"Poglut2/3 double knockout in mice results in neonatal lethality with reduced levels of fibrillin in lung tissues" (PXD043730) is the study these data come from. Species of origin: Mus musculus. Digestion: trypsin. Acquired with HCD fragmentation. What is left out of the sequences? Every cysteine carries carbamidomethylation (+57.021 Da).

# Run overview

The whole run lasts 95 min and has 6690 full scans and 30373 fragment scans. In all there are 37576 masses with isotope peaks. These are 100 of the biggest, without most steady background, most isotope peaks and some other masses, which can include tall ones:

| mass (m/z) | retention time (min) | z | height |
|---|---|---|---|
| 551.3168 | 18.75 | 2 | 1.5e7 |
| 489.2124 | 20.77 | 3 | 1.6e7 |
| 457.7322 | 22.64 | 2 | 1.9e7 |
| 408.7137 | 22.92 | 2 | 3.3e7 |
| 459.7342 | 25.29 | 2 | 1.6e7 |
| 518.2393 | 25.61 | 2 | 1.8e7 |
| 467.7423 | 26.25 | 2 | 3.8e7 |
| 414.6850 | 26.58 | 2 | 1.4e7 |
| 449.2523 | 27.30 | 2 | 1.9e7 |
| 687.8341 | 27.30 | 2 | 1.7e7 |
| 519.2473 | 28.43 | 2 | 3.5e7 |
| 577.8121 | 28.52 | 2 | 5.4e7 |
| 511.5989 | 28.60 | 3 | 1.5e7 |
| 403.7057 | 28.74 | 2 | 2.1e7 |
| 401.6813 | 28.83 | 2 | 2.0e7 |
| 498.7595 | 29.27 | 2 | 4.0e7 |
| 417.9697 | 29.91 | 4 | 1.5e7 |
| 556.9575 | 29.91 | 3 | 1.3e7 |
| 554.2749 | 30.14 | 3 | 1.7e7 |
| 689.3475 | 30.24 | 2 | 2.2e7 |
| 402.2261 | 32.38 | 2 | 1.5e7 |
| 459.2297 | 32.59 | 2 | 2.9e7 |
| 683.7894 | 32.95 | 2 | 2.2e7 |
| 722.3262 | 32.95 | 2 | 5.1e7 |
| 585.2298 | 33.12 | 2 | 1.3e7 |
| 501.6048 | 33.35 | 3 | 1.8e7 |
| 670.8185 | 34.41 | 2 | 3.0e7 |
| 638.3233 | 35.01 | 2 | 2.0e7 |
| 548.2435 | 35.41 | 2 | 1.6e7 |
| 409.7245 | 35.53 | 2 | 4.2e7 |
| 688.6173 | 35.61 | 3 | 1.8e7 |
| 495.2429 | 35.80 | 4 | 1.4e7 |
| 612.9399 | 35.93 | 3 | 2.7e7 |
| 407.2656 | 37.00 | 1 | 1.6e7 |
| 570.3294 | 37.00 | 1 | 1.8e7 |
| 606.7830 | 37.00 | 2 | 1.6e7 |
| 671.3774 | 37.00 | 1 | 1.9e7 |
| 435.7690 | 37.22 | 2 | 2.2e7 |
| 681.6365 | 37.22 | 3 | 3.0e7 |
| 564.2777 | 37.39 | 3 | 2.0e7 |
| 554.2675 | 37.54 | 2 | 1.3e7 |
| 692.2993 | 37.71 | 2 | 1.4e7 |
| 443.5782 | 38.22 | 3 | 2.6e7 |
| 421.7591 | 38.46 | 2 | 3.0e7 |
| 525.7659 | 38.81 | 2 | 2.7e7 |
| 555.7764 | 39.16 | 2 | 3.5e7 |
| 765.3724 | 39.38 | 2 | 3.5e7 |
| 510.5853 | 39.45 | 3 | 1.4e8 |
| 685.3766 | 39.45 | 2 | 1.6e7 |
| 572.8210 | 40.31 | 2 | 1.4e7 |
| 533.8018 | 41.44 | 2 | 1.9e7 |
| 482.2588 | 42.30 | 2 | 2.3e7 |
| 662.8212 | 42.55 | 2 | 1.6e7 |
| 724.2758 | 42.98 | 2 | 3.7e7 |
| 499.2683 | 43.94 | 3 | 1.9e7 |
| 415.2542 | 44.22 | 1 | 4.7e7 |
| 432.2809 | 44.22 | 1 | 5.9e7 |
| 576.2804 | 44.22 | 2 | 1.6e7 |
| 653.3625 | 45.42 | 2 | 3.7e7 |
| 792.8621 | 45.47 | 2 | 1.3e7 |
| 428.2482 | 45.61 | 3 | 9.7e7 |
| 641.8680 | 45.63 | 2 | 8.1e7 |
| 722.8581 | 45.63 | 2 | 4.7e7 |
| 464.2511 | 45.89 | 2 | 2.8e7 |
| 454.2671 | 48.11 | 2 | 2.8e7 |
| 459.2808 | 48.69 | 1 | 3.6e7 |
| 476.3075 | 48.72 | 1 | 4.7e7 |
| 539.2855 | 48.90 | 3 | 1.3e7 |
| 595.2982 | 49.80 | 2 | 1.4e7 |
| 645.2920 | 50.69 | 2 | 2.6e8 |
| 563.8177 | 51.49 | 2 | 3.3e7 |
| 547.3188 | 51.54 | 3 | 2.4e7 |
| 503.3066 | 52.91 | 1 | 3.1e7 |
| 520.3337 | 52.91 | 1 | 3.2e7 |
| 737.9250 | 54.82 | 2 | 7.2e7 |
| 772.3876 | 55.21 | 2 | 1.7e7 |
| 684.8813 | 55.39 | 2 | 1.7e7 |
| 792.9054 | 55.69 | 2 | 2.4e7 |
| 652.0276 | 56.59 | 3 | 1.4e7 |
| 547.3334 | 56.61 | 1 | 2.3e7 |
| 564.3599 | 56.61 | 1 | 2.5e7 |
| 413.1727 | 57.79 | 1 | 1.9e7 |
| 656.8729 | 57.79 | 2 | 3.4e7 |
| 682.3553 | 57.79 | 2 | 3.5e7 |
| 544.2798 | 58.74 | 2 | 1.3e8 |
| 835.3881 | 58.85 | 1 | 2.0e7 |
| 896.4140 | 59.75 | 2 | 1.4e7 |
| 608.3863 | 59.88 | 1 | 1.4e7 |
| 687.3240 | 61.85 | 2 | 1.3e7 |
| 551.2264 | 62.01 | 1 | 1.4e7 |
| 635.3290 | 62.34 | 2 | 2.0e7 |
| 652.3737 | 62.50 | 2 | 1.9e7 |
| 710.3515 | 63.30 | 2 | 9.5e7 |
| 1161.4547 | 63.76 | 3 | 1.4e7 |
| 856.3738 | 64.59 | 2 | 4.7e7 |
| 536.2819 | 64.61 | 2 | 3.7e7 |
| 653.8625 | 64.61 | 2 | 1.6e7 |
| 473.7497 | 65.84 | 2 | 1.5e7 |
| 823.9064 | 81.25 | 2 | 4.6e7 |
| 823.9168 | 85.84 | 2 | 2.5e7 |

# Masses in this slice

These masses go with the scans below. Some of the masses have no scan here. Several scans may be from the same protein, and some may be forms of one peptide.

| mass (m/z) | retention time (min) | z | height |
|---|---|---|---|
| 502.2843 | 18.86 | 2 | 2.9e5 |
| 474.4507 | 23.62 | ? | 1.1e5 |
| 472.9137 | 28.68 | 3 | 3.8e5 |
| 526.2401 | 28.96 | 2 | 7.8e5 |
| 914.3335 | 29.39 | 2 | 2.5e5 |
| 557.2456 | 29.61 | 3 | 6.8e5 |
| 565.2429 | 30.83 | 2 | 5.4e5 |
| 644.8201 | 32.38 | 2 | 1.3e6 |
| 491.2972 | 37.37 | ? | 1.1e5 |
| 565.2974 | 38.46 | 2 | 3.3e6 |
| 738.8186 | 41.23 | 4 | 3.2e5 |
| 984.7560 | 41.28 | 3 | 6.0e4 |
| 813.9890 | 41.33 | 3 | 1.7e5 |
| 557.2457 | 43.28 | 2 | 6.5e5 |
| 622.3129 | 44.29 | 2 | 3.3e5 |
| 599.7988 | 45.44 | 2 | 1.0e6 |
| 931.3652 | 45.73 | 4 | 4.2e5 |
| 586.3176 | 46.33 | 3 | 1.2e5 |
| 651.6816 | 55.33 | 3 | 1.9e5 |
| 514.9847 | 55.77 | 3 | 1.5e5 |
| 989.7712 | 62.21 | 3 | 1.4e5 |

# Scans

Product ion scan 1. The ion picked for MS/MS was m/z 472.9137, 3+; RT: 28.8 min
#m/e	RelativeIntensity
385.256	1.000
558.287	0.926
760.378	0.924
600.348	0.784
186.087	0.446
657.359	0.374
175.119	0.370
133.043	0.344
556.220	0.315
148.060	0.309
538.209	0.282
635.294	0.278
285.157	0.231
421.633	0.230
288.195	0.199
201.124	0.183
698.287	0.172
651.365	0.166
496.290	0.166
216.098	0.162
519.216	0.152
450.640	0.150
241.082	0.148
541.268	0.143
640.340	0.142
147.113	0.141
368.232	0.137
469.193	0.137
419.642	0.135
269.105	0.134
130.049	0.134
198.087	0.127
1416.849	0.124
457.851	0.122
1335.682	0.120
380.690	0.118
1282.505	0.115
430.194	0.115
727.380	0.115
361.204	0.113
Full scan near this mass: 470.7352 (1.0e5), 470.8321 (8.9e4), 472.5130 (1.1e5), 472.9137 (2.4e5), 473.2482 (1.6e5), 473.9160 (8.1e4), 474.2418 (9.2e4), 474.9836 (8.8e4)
Proposed sequence: KVTNDVCSQPLR
Probability: 0.90
Identified fragments:
133.043	immonium C(cam)
175.119	y1
198.087	TN-H2O internal
201.124	VT internal
216.098	TN internal
368.232	y3-NH3
380.690	y6++
385.256	y3
430.194	VTND internal
496.290	y4-NH3
541.268	b5-NH3
558.287	b5
600.348	y5
657.359	b6
760.378	y6

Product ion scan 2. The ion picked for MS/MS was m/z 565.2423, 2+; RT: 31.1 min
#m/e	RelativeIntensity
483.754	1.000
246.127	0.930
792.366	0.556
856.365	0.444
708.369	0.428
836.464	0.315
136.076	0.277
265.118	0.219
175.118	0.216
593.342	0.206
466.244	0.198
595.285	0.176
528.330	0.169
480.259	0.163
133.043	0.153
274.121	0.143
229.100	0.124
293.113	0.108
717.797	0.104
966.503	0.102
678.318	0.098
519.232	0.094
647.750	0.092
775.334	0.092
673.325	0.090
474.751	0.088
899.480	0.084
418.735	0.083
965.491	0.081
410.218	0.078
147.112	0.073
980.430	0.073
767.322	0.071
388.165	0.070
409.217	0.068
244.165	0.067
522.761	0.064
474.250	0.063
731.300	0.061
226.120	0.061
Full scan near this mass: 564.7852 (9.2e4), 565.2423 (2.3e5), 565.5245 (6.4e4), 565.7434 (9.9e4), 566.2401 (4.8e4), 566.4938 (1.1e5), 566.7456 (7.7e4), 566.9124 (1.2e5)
Proposed sequence: CINM[+15.9949]EGSFR
Probability: 0.99
Identified fragments:
133.043	a1
175.118	y1
246.127	a2
274.121	b2
388.165	b3
409.217	y3
466.244	y4
595.285	y5
678.318	y6-CH4SO
792.366	y7-CH4SO
856.365	y7

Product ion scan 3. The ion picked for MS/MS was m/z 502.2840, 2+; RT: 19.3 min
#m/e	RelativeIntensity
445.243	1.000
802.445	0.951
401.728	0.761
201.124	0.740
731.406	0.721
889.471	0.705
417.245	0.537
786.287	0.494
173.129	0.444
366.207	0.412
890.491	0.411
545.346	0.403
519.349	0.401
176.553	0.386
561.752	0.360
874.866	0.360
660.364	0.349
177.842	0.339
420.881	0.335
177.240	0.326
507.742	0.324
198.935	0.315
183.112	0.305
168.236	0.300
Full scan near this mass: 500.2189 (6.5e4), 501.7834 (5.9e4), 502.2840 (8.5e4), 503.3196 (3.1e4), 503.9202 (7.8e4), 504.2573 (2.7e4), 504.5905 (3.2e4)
Proposed sequence: unassigned

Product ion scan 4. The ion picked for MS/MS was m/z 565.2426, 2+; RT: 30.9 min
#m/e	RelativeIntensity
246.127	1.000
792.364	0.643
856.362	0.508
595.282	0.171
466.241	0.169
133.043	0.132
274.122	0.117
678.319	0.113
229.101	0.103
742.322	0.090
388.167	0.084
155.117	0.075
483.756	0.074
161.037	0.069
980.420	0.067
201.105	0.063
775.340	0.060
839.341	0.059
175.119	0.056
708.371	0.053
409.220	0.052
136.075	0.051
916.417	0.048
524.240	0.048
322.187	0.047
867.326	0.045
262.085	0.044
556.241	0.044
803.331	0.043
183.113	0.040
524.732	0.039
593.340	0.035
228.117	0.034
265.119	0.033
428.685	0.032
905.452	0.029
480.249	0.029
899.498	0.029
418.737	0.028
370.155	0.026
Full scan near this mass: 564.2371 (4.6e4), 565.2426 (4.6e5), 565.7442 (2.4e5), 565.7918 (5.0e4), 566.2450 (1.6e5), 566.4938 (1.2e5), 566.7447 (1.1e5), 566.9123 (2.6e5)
Same precursor as scan 2 and at about the same time. Recurring here: scan 2's b2, b3, y1, y3, y4, y5 and y7.
Proposed sequence: CINM[+15.9949]EGSFR
Probability: 0.99
Identified fragments:
133.043	a1
175.119	y1
246.127	a2
262.085	NM[+15.9949] internal
274.122	b2
322.187	y2
370.155	b3-H2O
388.167	b3
409.220	y3
428.685	y7++
466.241	y4
556.241	precursor-H2O++
595.282	y5
678.319	y6-CH4SO
742.322	y6
792.364	y7-CH4SO
839.341	y7-NH3
856.362	y7
905.452	y8-CH4SO

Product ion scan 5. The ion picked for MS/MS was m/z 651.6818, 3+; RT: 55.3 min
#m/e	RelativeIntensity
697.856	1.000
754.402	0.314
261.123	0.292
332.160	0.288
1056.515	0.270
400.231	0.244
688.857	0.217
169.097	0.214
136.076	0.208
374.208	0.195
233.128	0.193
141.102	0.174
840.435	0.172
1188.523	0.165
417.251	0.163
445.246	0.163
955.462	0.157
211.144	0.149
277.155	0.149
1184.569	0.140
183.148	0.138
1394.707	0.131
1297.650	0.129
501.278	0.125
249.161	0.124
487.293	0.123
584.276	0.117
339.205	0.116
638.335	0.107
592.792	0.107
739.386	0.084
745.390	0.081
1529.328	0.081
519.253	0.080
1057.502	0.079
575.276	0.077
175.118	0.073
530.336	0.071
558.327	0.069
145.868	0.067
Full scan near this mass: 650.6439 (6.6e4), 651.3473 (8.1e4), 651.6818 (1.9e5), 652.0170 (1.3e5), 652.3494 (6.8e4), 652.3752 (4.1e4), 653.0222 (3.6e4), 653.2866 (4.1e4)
Proposed sequence: APYILPLQTDTTHTPQR with an M+1 precursor
Probability: 0.99
Identified fragments:
136.076	immonium Y
141.102	a2
169.097	b2
175.118	y1
183.148	LP-CO internal
211.144	LP internal
233.128	PY-CO internal
249.161	YI-CO internal
261.123	PY internal
277.155	YI internal
332.160	b3
339.205	PLQ internal
374.208	PYI internal
400.231	y3
417.251	a4
445.246	b4
487.293	PYIL internal
501.278	y4
530.336	a5
558.327	b5
584.276	y10-NH3++
592.792	y10++
638.335	y5
688.857	y12-H2O++
697.856	y12++
739.386	y6
745.390	y13-H2O++
754.402	y13++
840.435	y7
955.462	y8
1056.515	y9
1184.569	y10
1297.650	y11
1394.707	y12

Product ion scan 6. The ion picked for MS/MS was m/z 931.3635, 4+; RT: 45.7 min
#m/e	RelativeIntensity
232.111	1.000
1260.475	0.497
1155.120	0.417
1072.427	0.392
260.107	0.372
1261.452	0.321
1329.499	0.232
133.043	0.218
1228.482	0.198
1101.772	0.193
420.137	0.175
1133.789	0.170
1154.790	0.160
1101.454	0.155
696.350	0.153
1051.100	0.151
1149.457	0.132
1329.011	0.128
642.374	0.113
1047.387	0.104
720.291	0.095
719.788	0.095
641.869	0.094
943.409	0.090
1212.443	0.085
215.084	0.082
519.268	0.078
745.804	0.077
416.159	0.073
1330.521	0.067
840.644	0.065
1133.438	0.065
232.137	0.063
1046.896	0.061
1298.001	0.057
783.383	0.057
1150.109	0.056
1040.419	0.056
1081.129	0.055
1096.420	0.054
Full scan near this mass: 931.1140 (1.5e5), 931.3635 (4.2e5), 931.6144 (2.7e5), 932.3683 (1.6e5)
Proposed sequence: CVCSPGYQLHPSQDYCTDDNECM[+15.9949]RNPCEGR with an M+1 precursor
Probability: 0.65
Next best: CVCSPGYQLHPSQDYCTDDNECMRNP[+15.9949]CEGR with an M+1 precursor [0.15]
Identified fragments (first sequence):
133.043	a1
232.111	a2
232.137	y2
260.107	b2
420.137	b3
696.350	PGYQLH internal
719.788	y11++
720.291	y11++ iso1
840.644	y20+++
1046.896	y16++
1072.427	y26+++
1101.454	y27+++
1133.438	b19-H2O++
1154.790	y28+++
1155.120	y28+++ iso1
1228.482	y20-CH4SO++
1260.475	y20++
1329.011	y21++

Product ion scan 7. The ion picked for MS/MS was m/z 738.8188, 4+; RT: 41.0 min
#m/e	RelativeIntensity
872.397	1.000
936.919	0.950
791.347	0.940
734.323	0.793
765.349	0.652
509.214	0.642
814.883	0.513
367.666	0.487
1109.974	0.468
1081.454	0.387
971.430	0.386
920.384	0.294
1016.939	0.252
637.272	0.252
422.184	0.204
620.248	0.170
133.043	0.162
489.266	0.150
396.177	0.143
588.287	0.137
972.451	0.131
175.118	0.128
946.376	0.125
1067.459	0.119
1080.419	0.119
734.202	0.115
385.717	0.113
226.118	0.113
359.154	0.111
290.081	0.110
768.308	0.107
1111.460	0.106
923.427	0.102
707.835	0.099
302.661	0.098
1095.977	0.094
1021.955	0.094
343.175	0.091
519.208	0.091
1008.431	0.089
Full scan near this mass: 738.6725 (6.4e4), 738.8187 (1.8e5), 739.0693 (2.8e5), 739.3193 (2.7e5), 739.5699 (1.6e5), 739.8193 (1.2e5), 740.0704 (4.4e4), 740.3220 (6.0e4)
Proposed sequence: GYRPNPLGNRCEDVDECEGPQSSCR
Probability: 0.99
Identified fragments:
133.043	immonium C(cam)
175.118	y1
226.118	PQ internal
290.081	CE internal
343.175	b6++
359.154	y6-NH3++
367.666	y6++
396.177	y7++
422.184	y3
509.214	y4
588.287	b5
620.248	y5-NH3
637.272	y5
707.835	b12++
734.323	y6
765.349	b13++
791.347	y7
814.883	b14++
872.397	b15++
920.384	y8
936.919	b16++
1016.939	b17++
1080.419	y9
1081.454	b18++
1109.974	b19++

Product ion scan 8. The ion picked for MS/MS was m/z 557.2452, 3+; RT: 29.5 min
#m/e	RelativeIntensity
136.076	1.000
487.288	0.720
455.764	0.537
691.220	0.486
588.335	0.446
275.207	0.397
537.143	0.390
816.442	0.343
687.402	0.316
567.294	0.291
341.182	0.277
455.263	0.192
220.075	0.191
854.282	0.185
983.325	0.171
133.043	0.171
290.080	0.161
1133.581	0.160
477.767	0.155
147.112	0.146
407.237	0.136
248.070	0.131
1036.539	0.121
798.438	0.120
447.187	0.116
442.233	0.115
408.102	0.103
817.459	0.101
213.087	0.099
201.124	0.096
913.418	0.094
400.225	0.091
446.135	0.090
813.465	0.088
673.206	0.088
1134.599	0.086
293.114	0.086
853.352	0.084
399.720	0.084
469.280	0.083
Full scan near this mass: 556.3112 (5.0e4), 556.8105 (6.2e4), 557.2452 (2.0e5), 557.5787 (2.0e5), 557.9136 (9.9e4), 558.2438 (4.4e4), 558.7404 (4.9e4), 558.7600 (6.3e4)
Proposed sequence: CSCEPGYEVTPDKK
Probability: 0.99
Identified fragments:
133.043	a1
136.076	immonium Y
147.112	y1
201.124	VT internal
213.087	PD internal
220.075	a2
248.070	b2
275.207	y2
290.080	CE internal
293.114	YE internal
341.182	PDK internal
399.720	y7-H2O++
408.102	b3
442.233	TPDK internal
447.187	EPGY internal
469.280	y4-H2O
487.288	y4
537.143	b4
567.294	y10++
588.335	y5
673.206	b6-H2O
687.402	y6
691.220	b6
798.438	y7-H2O
816.442	y7
854.282	b7
983.325	b8
1036.539	y9
1133.581	y10

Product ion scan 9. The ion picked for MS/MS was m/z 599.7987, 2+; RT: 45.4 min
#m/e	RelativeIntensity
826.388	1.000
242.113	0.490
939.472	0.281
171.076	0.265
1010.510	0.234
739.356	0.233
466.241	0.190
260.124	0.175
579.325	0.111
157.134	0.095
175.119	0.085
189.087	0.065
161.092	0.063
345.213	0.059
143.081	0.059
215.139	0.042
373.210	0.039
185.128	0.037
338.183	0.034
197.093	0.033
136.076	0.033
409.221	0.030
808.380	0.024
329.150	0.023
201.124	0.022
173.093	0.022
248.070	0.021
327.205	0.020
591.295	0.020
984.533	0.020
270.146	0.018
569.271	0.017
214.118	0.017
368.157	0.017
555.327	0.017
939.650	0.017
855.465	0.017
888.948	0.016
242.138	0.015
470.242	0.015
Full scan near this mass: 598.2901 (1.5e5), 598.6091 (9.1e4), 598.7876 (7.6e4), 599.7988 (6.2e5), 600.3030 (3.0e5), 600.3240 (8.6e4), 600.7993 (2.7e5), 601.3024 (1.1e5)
Proposed sequence: STAISCIGAYR
Probability: 0.99
Identified fragments:
136.076	immonium Y
157.134	AI-CO internal
161.092	a2
171.076	b2-H2O
173.093	TA internal
175.119	y1
185.128	AI internal
189.087	b2
201.124	IS internal
242.113	b3-H2O
248.070	SC internal
260.124	b3
338.183	y2
345.213	a4
373.210	b4
409.221	y3
466.241	y4
470.242	y8++
579.325	y5
739.356	y6
808.380	y7-H2O
826.388	y7
939.472	y8
1010.510	y9

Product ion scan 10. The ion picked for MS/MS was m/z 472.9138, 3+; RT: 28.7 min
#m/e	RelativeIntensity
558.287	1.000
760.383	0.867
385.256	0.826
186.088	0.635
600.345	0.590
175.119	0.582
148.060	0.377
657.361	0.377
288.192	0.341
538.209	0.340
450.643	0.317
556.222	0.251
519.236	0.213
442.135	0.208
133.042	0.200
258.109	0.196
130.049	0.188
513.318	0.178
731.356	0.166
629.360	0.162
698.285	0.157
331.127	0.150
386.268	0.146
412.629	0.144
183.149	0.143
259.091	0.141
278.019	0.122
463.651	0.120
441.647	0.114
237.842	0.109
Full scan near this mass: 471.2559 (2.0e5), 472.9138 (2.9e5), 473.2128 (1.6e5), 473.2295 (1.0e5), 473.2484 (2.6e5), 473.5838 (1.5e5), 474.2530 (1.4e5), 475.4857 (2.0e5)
Same precursor as scan 1 and at about the same time. Shared peaks include that scan's b5, b6, y1, y3, y5 and y6.
Proposed sequence: KVTNDVCSQPLR
Probability: 0.99
Identified fragments:
133.042	immonium C(cam)
175.119	y1
331.127	TND internal
385.256	y3
513.318	y4
558.287	b5
600.345	y5
629.360	a6
657.361	b6
760.383	y6

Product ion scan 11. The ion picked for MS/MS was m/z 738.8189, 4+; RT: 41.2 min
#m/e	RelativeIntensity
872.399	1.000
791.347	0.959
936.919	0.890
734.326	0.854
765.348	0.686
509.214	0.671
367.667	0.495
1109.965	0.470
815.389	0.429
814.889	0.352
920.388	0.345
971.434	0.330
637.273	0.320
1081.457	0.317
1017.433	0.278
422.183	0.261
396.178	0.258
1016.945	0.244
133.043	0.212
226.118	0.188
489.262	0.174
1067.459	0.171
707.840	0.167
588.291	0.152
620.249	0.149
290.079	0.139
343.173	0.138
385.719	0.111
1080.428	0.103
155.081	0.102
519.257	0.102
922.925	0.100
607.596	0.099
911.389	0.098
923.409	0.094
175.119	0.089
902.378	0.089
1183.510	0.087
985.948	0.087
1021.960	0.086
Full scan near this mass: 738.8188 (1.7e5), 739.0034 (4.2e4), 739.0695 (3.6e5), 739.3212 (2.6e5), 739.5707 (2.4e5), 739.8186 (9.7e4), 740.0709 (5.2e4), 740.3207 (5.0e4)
The same precursor as scan 7 and at about the same time. Recurring here: scan 7's y4, y5, y6, y6++, y7, y7++, y8 and y9.
Proposed sequence: GYRPNPLGNRCEDVDECEGPQSSCR
Probability: 0.99
Identified fragments:
133.043	immonium C(cam)
155.081	GP internal
175.119	y1
226.118	PQ internal
290.079	CE internal
343.173	b6++
367.667	y6++
396.178	y7++
422.183	y3
509.214	y4
588.291	b5
620.249	y5-NH3
637.273	y5
707.840	b12++
734.326	y6
765.348	b13++
791.347	y7
814.889	b14++
815.389	b14++ iso1
872.399	b15++
902.378	y8-H2O
911.389	y23+++
920.388	y8
936.919	b16++
1016.945	b17++
1080.428	y9
1081.457	b18++
1109.965	b19++

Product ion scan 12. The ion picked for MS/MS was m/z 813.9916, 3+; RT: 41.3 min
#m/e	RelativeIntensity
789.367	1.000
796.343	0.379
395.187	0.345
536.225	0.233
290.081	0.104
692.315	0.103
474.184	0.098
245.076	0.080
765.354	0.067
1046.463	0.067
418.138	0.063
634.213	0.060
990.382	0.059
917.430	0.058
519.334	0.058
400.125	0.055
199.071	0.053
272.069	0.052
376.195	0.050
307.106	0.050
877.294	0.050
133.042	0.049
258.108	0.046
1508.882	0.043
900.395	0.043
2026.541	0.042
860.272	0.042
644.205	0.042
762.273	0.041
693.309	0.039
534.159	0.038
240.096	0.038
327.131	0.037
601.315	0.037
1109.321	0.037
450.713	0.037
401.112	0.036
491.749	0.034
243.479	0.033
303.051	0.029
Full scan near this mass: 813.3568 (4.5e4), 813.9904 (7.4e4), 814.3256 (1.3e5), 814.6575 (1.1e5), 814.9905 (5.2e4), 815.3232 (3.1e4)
Proposed sequence: DTQECQDIDECEQPGVCSGGR
Probability: 0.99
Identified fragments:
133.042	immonium C(cam)
199.071	b2-H2O
240.096	QE-H2O internal
245.076	DE internal
258.108	QE internal
272.069	EC-H2O internal
290.081	EC internal
327.131	b3-H2O
376.195	y4
395.187	y8++
418.138	QEC internal
474.184	b4
536.225	y5
634.213	b5
692.315	y7
762.273	b6
789.367	y8
860.272	b7-NH3
877.294	b7
900.395	y9-NH3
917.430	y9
990.382	b8
1046.463	y10

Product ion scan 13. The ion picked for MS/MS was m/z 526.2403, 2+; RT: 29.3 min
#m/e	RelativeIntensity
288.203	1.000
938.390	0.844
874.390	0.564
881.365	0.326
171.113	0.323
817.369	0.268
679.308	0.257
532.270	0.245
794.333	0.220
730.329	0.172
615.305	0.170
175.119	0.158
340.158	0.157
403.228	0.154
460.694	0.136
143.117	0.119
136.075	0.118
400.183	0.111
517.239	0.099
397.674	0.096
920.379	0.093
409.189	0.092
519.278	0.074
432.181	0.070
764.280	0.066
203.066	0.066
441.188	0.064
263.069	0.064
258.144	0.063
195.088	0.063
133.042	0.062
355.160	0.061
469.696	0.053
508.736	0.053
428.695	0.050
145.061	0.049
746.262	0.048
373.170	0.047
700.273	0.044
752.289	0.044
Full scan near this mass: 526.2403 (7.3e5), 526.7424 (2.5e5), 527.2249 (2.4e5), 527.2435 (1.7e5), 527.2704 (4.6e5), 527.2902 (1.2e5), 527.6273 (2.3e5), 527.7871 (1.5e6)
Proposed sequence: LGADM[+31.9898]EDLR
Probability: 0.90
Identified fragments:
143.117	a2
171.113	b2
175.119	y1
288.203	y2
403.228	y3
432.181	y7-H2O++
441.188	y7++
460.694	y8-H2O++
469.696	y8++
517.239	precursor-H2O++
532.270	y4
746.262	b7-H2O
764.280	b7
881.365	y7
920.379	y8-H2O
938.390	y8

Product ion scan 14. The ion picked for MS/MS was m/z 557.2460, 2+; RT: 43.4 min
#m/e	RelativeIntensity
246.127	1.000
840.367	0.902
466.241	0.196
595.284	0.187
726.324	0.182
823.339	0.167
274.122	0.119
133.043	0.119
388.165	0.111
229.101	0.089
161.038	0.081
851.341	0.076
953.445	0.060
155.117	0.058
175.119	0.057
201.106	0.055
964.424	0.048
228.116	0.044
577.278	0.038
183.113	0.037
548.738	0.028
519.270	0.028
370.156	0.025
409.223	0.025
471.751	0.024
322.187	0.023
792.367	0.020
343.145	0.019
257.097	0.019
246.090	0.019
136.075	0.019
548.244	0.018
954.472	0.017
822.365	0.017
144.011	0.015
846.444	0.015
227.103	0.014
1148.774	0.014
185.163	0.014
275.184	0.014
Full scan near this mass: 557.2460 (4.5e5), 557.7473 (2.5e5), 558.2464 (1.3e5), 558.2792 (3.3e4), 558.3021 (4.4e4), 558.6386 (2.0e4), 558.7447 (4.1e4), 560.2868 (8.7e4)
Compared with scan 2, the neutral mass is about 15.99 Da lighter. The peaks in common include scan 2's b2, b3, y1, y3, y4 and y5. Shifted by that mass: scan 2's y7 to 840.367.
Proposed sequence: CINMEGSFR
Probability: 0.99
Identified fragments:
133.043	a1
175.119	y1
246.090	NM internal
246.127	a2
274.122	b2
322.187	y2
370.156	b3-H2O
388.165	b3
409.223	y3
466.241	y4
548.244	precursor-H2O++
577.278	y5-H2O
595.284	y5
726.324	y6
823.339	y7-NH3
840.367	y7
953.445	y8

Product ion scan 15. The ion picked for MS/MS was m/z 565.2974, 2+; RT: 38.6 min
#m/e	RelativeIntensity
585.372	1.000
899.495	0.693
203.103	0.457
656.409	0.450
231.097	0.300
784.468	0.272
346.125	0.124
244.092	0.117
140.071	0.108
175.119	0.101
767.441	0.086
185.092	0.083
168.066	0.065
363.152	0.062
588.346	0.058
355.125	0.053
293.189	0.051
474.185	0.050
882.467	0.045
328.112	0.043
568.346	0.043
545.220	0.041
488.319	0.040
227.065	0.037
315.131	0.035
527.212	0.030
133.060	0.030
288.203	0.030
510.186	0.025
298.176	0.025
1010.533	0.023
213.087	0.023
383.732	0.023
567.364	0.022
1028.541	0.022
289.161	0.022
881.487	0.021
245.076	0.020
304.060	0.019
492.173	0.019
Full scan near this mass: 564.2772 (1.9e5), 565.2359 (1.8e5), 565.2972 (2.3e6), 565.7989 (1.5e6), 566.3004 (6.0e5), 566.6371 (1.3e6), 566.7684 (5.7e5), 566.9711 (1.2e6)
Proposed sequence: TEDQAPSLIR
Probability: 0.99
Identified fragments:
175.119	y1
185.092	PS internal
203.103	a2
213.087	b2-H2O
227.065	ED-H2O internal
231.097	b2
244.092	DQ internal
245.076	ED internal
288.203	y2
293.189	y5++
298.176	PSL internal
315.131	DQA internal
328.112	b3-H2O
346.125	b3
383.732	y7-H2O++
474.185	b4
488.319	y4
527.212	b5-H2O
545.220	b5
567.364	y5-H2O
568.346	y5-NH3
585.372	y5
656.409	y6
767.441	y7-NH3
784.468	y7
881.487	y8-H2O
882.467	y8-NH3
899.495	y8
1010.533	y9-H2O
1028.541	y9

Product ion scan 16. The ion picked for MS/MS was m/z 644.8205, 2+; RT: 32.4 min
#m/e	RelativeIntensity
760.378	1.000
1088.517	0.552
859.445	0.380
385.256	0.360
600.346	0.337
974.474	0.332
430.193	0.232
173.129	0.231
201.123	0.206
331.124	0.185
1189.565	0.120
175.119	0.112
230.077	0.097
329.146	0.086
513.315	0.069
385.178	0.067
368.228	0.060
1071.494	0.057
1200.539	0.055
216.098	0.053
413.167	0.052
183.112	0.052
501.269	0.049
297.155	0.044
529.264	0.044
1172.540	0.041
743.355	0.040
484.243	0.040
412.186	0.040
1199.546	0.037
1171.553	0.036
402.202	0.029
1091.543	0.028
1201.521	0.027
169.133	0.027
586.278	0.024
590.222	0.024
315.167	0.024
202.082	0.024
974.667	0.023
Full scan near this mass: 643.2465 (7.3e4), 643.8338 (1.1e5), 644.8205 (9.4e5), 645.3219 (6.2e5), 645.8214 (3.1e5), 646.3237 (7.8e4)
Against scan 1, this peptide measures about 128.09 Da lighter. The peaks in common include scan 1's y1, y3, y5 and y6. Shifted by that mass: that scan's b5 to 430.193 (b4 here), b6 to 529.264 (b5 here).
Proposed sequence: VTNDVCSQPLR
Probability: 0.99
Identified fragments:
173.129	a2
175.119	y1
183.112	b2-H2O
201.123	b2
202.082	ND-CO internal
216.098	TN internal
230.077	ND internal
297.155	b3-H2O
315.167	b3
329.146	NDV internal
331.124	TND internal
368.228	y3-NH3
385.256	y3
412.186	b4-H2O
413.167	b4-NH3
430.193	b4
501.269	a5
513.315	y4
529.264	b5
586.278	y10-H2O++
600.346	y5
743.355	y6-NH3
760.378	y6
859.445	y7
974.474	y8
1071.494	y9-NH3
1088.517	y9
1171.553	y10-H2O
1172.540	y10-NH3
1189.565	y10

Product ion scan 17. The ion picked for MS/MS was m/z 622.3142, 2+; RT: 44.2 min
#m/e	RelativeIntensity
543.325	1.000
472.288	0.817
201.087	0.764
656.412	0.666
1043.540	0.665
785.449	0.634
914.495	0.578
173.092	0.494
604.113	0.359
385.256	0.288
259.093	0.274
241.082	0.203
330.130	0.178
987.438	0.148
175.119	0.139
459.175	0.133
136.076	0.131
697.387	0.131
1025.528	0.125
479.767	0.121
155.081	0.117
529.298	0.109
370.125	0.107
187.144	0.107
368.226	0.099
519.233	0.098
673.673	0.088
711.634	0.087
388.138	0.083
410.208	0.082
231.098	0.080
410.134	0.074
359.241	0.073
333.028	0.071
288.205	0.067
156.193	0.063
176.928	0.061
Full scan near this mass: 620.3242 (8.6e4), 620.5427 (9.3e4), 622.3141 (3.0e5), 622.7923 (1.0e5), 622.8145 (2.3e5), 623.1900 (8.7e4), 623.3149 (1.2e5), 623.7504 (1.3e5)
Proposed sequence: AEEEELASPLR
Probability: 0.99
Identified fragments:
173.092	a2
175.119	y1
201.087	b2
231.098	EE-CO internal
241.082	EE-H2O internal
259.093	EE internal
288.205	y2
330.130	b3
368.226	y3-NH3
370.125	EEE-H2O internal
385.256	y3
388.138	EEE internal
459.175	b4
472.288	y4
543.325	y5
656.412	y6
785.449	y7
914.495	y8
1025.528	y9-H2O
1043.540	y9

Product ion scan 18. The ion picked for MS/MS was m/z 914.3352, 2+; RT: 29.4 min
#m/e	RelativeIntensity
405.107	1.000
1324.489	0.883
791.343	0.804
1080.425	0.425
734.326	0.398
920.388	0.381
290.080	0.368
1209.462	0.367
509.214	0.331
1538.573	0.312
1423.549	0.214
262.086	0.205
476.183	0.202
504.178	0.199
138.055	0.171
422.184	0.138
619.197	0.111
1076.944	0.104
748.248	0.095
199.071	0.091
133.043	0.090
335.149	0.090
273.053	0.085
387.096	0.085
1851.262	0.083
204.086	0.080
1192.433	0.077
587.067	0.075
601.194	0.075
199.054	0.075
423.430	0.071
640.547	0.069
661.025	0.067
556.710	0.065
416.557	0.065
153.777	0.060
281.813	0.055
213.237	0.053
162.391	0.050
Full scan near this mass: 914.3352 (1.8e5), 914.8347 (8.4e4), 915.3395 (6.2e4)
Relative to scan 7, the neutral mass is about 1124.59 Da lighter. Recurring here: that scan's y3, y4, y6, y7, y8 and y9.
Proposed sequence: CEDVDECEGPQSSCR
Probability: 0.99
Identified fragments:
133.043	a1
262.086	a2
290.080	b2
335.149	y2
387.096	b3-H2O
405.107	b3
422.184	y3
476.183	a4
504.178	b4
509.214	y4
601.194	b5-H2O
619.197	b5
734.326	y6
748.248	b6
791.343	y7
920.388	y8
1080.425	y9
1192.433	y10-NH3
1209.462	y10
1324.489	y11
1423.549	y12
1538.573	y13

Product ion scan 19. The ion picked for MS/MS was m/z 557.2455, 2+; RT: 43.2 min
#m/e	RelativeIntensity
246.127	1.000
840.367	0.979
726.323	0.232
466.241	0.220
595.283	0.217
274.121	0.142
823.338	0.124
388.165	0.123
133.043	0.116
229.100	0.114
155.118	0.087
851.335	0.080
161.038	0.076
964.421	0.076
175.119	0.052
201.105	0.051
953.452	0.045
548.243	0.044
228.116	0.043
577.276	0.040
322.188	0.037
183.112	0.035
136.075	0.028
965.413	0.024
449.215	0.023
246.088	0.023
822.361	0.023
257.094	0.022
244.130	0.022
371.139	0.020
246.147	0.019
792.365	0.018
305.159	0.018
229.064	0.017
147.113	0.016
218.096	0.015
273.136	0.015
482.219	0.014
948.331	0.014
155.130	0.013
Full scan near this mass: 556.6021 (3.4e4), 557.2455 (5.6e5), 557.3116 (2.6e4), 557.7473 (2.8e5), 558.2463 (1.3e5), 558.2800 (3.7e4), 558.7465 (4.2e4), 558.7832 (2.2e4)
Same precursor as scan 14 and at about the same time. Shared peaks include that scan's b3, y1, y2, y4, y5, y6, y7 and y8.
Proposed sequence: CINMEGSFR
Probability: 0.99
Identified fragments:
133.043	a1
175.119	y1
246.127	a2
274.121	b2
305.159	y2-NH3
322.188	y2
371.139	b3-NH3
388.165	b3
449.215	y4-NH3
466.241	y4
548.243	precursor-H2O++
577.276	y5-H2O
595.283	y5
726.323	y6
822.361	y7-H2O
823.338	y7-NH3
840.367	y7
953.452	y8

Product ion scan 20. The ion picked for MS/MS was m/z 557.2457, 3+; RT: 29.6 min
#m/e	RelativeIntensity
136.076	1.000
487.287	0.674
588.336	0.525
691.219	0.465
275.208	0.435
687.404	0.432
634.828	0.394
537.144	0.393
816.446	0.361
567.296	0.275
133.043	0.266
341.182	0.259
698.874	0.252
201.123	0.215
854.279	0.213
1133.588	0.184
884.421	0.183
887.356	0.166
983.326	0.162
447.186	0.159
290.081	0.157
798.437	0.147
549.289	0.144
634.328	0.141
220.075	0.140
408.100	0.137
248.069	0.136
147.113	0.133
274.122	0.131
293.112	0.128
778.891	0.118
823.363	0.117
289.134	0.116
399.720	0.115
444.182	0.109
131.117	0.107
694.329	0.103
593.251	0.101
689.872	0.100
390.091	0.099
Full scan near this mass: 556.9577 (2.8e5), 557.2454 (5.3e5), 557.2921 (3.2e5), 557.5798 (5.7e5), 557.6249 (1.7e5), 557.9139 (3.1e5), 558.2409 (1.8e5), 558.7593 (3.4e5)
The same precursor as scan 8 and at about the same time. The peaks in common include scan 8's y1, y2, y4, y5, y6, y7, y10 and y10++.
Proposed sequence: CSCEPGYEVTPDKK
Probability: 0.99
Identified fragments:
133.043	a1
136.076	immonium Y
147.113	y1
201.123	VT internal
220.075	a2
248.069	b2
275.208	y2
290.081	CE internal
293.112	YE internal
341.182	PDK internal
390.091	b3-H2O
399.720	y7-H2O++
408.100	b3
447.186	EPGY internal
487.287	y4
537.144	b4
567.296	y10++
588.336	y5
687.404	y6
691.219	b6
798.437	y7-H2O
816.446	y7
854.279	b7
983.326	b8
1133.588	y10

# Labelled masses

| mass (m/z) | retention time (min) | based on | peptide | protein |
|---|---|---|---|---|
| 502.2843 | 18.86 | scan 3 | not assigned | - |
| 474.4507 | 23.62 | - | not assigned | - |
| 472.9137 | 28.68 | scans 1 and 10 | KVTNDVCSQPLR | Ltbp2 |
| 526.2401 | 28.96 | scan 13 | LGADM[+31.9898]EDLR | Apoe |
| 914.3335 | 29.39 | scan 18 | CEDVDECEGPQSSCR | Ltbp2 |
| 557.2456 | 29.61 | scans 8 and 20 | CSCEPGYEVTPDKK | Ltbp2 |
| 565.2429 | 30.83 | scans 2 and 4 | CINM[+15.9949]EGSFR | Ltbp2 |
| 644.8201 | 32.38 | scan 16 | VTNDVCSQPLR | Ltbp2 |
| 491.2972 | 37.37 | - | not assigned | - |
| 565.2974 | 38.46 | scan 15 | TEDQAPSLIR | Ltbp2 |
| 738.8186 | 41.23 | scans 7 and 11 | GYRPNPLGNRCEDVDECEGPQSSCR | Ltbp2 |
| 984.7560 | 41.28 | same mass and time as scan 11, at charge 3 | GYRPNPLGNRCEDVDECEGPQSSCR | Ltbp2 |
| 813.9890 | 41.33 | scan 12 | DTQECQDIDECEQPGVCSGGR | Ltbp2 |
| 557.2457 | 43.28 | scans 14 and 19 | CINMEGSFR | Ltbp2 |
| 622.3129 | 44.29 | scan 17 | AEEEELASPLR | Ltbp2 |
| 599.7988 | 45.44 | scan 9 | STAISCIGAYR | Thsd4 |
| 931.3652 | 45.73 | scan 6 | CVCSPGYQLHPSQDYCTDDNECM[+15.9949]RNPCEGR with an M+1 precursor (uncertain) | Ltbp2, if the peptide is right |
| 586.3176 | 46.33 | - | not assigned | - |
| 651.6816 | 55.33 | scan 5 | APYILPLQTDTTHTPQR with an M+1 precursor | Thsd4 |
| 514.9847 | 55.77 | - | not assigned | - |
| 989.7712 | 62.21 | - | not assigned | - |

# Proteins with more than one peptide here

- Scans 1, 2, 4, 7, 8, 10, 11, 12, 14, 15, 16, 17, 18, 19 and 20: 9 peptides of Latent-transforming growth factor beta-binding protein 2 (Ltbp2, O08999). These scans cover residues 731-741, 915-935, 1016-1038, 1114-1138, 1393-1402 and 1581-1592 of its 1813 residues. Scan 6 may belong here too.
- Scans 5 and 9: 2 peptides of Thrombospondin type-1 domain-containing protein 4 (Thsd4, Q3UTY6). These scans cover residues 172-188 and 286-296 of its 1018 residues.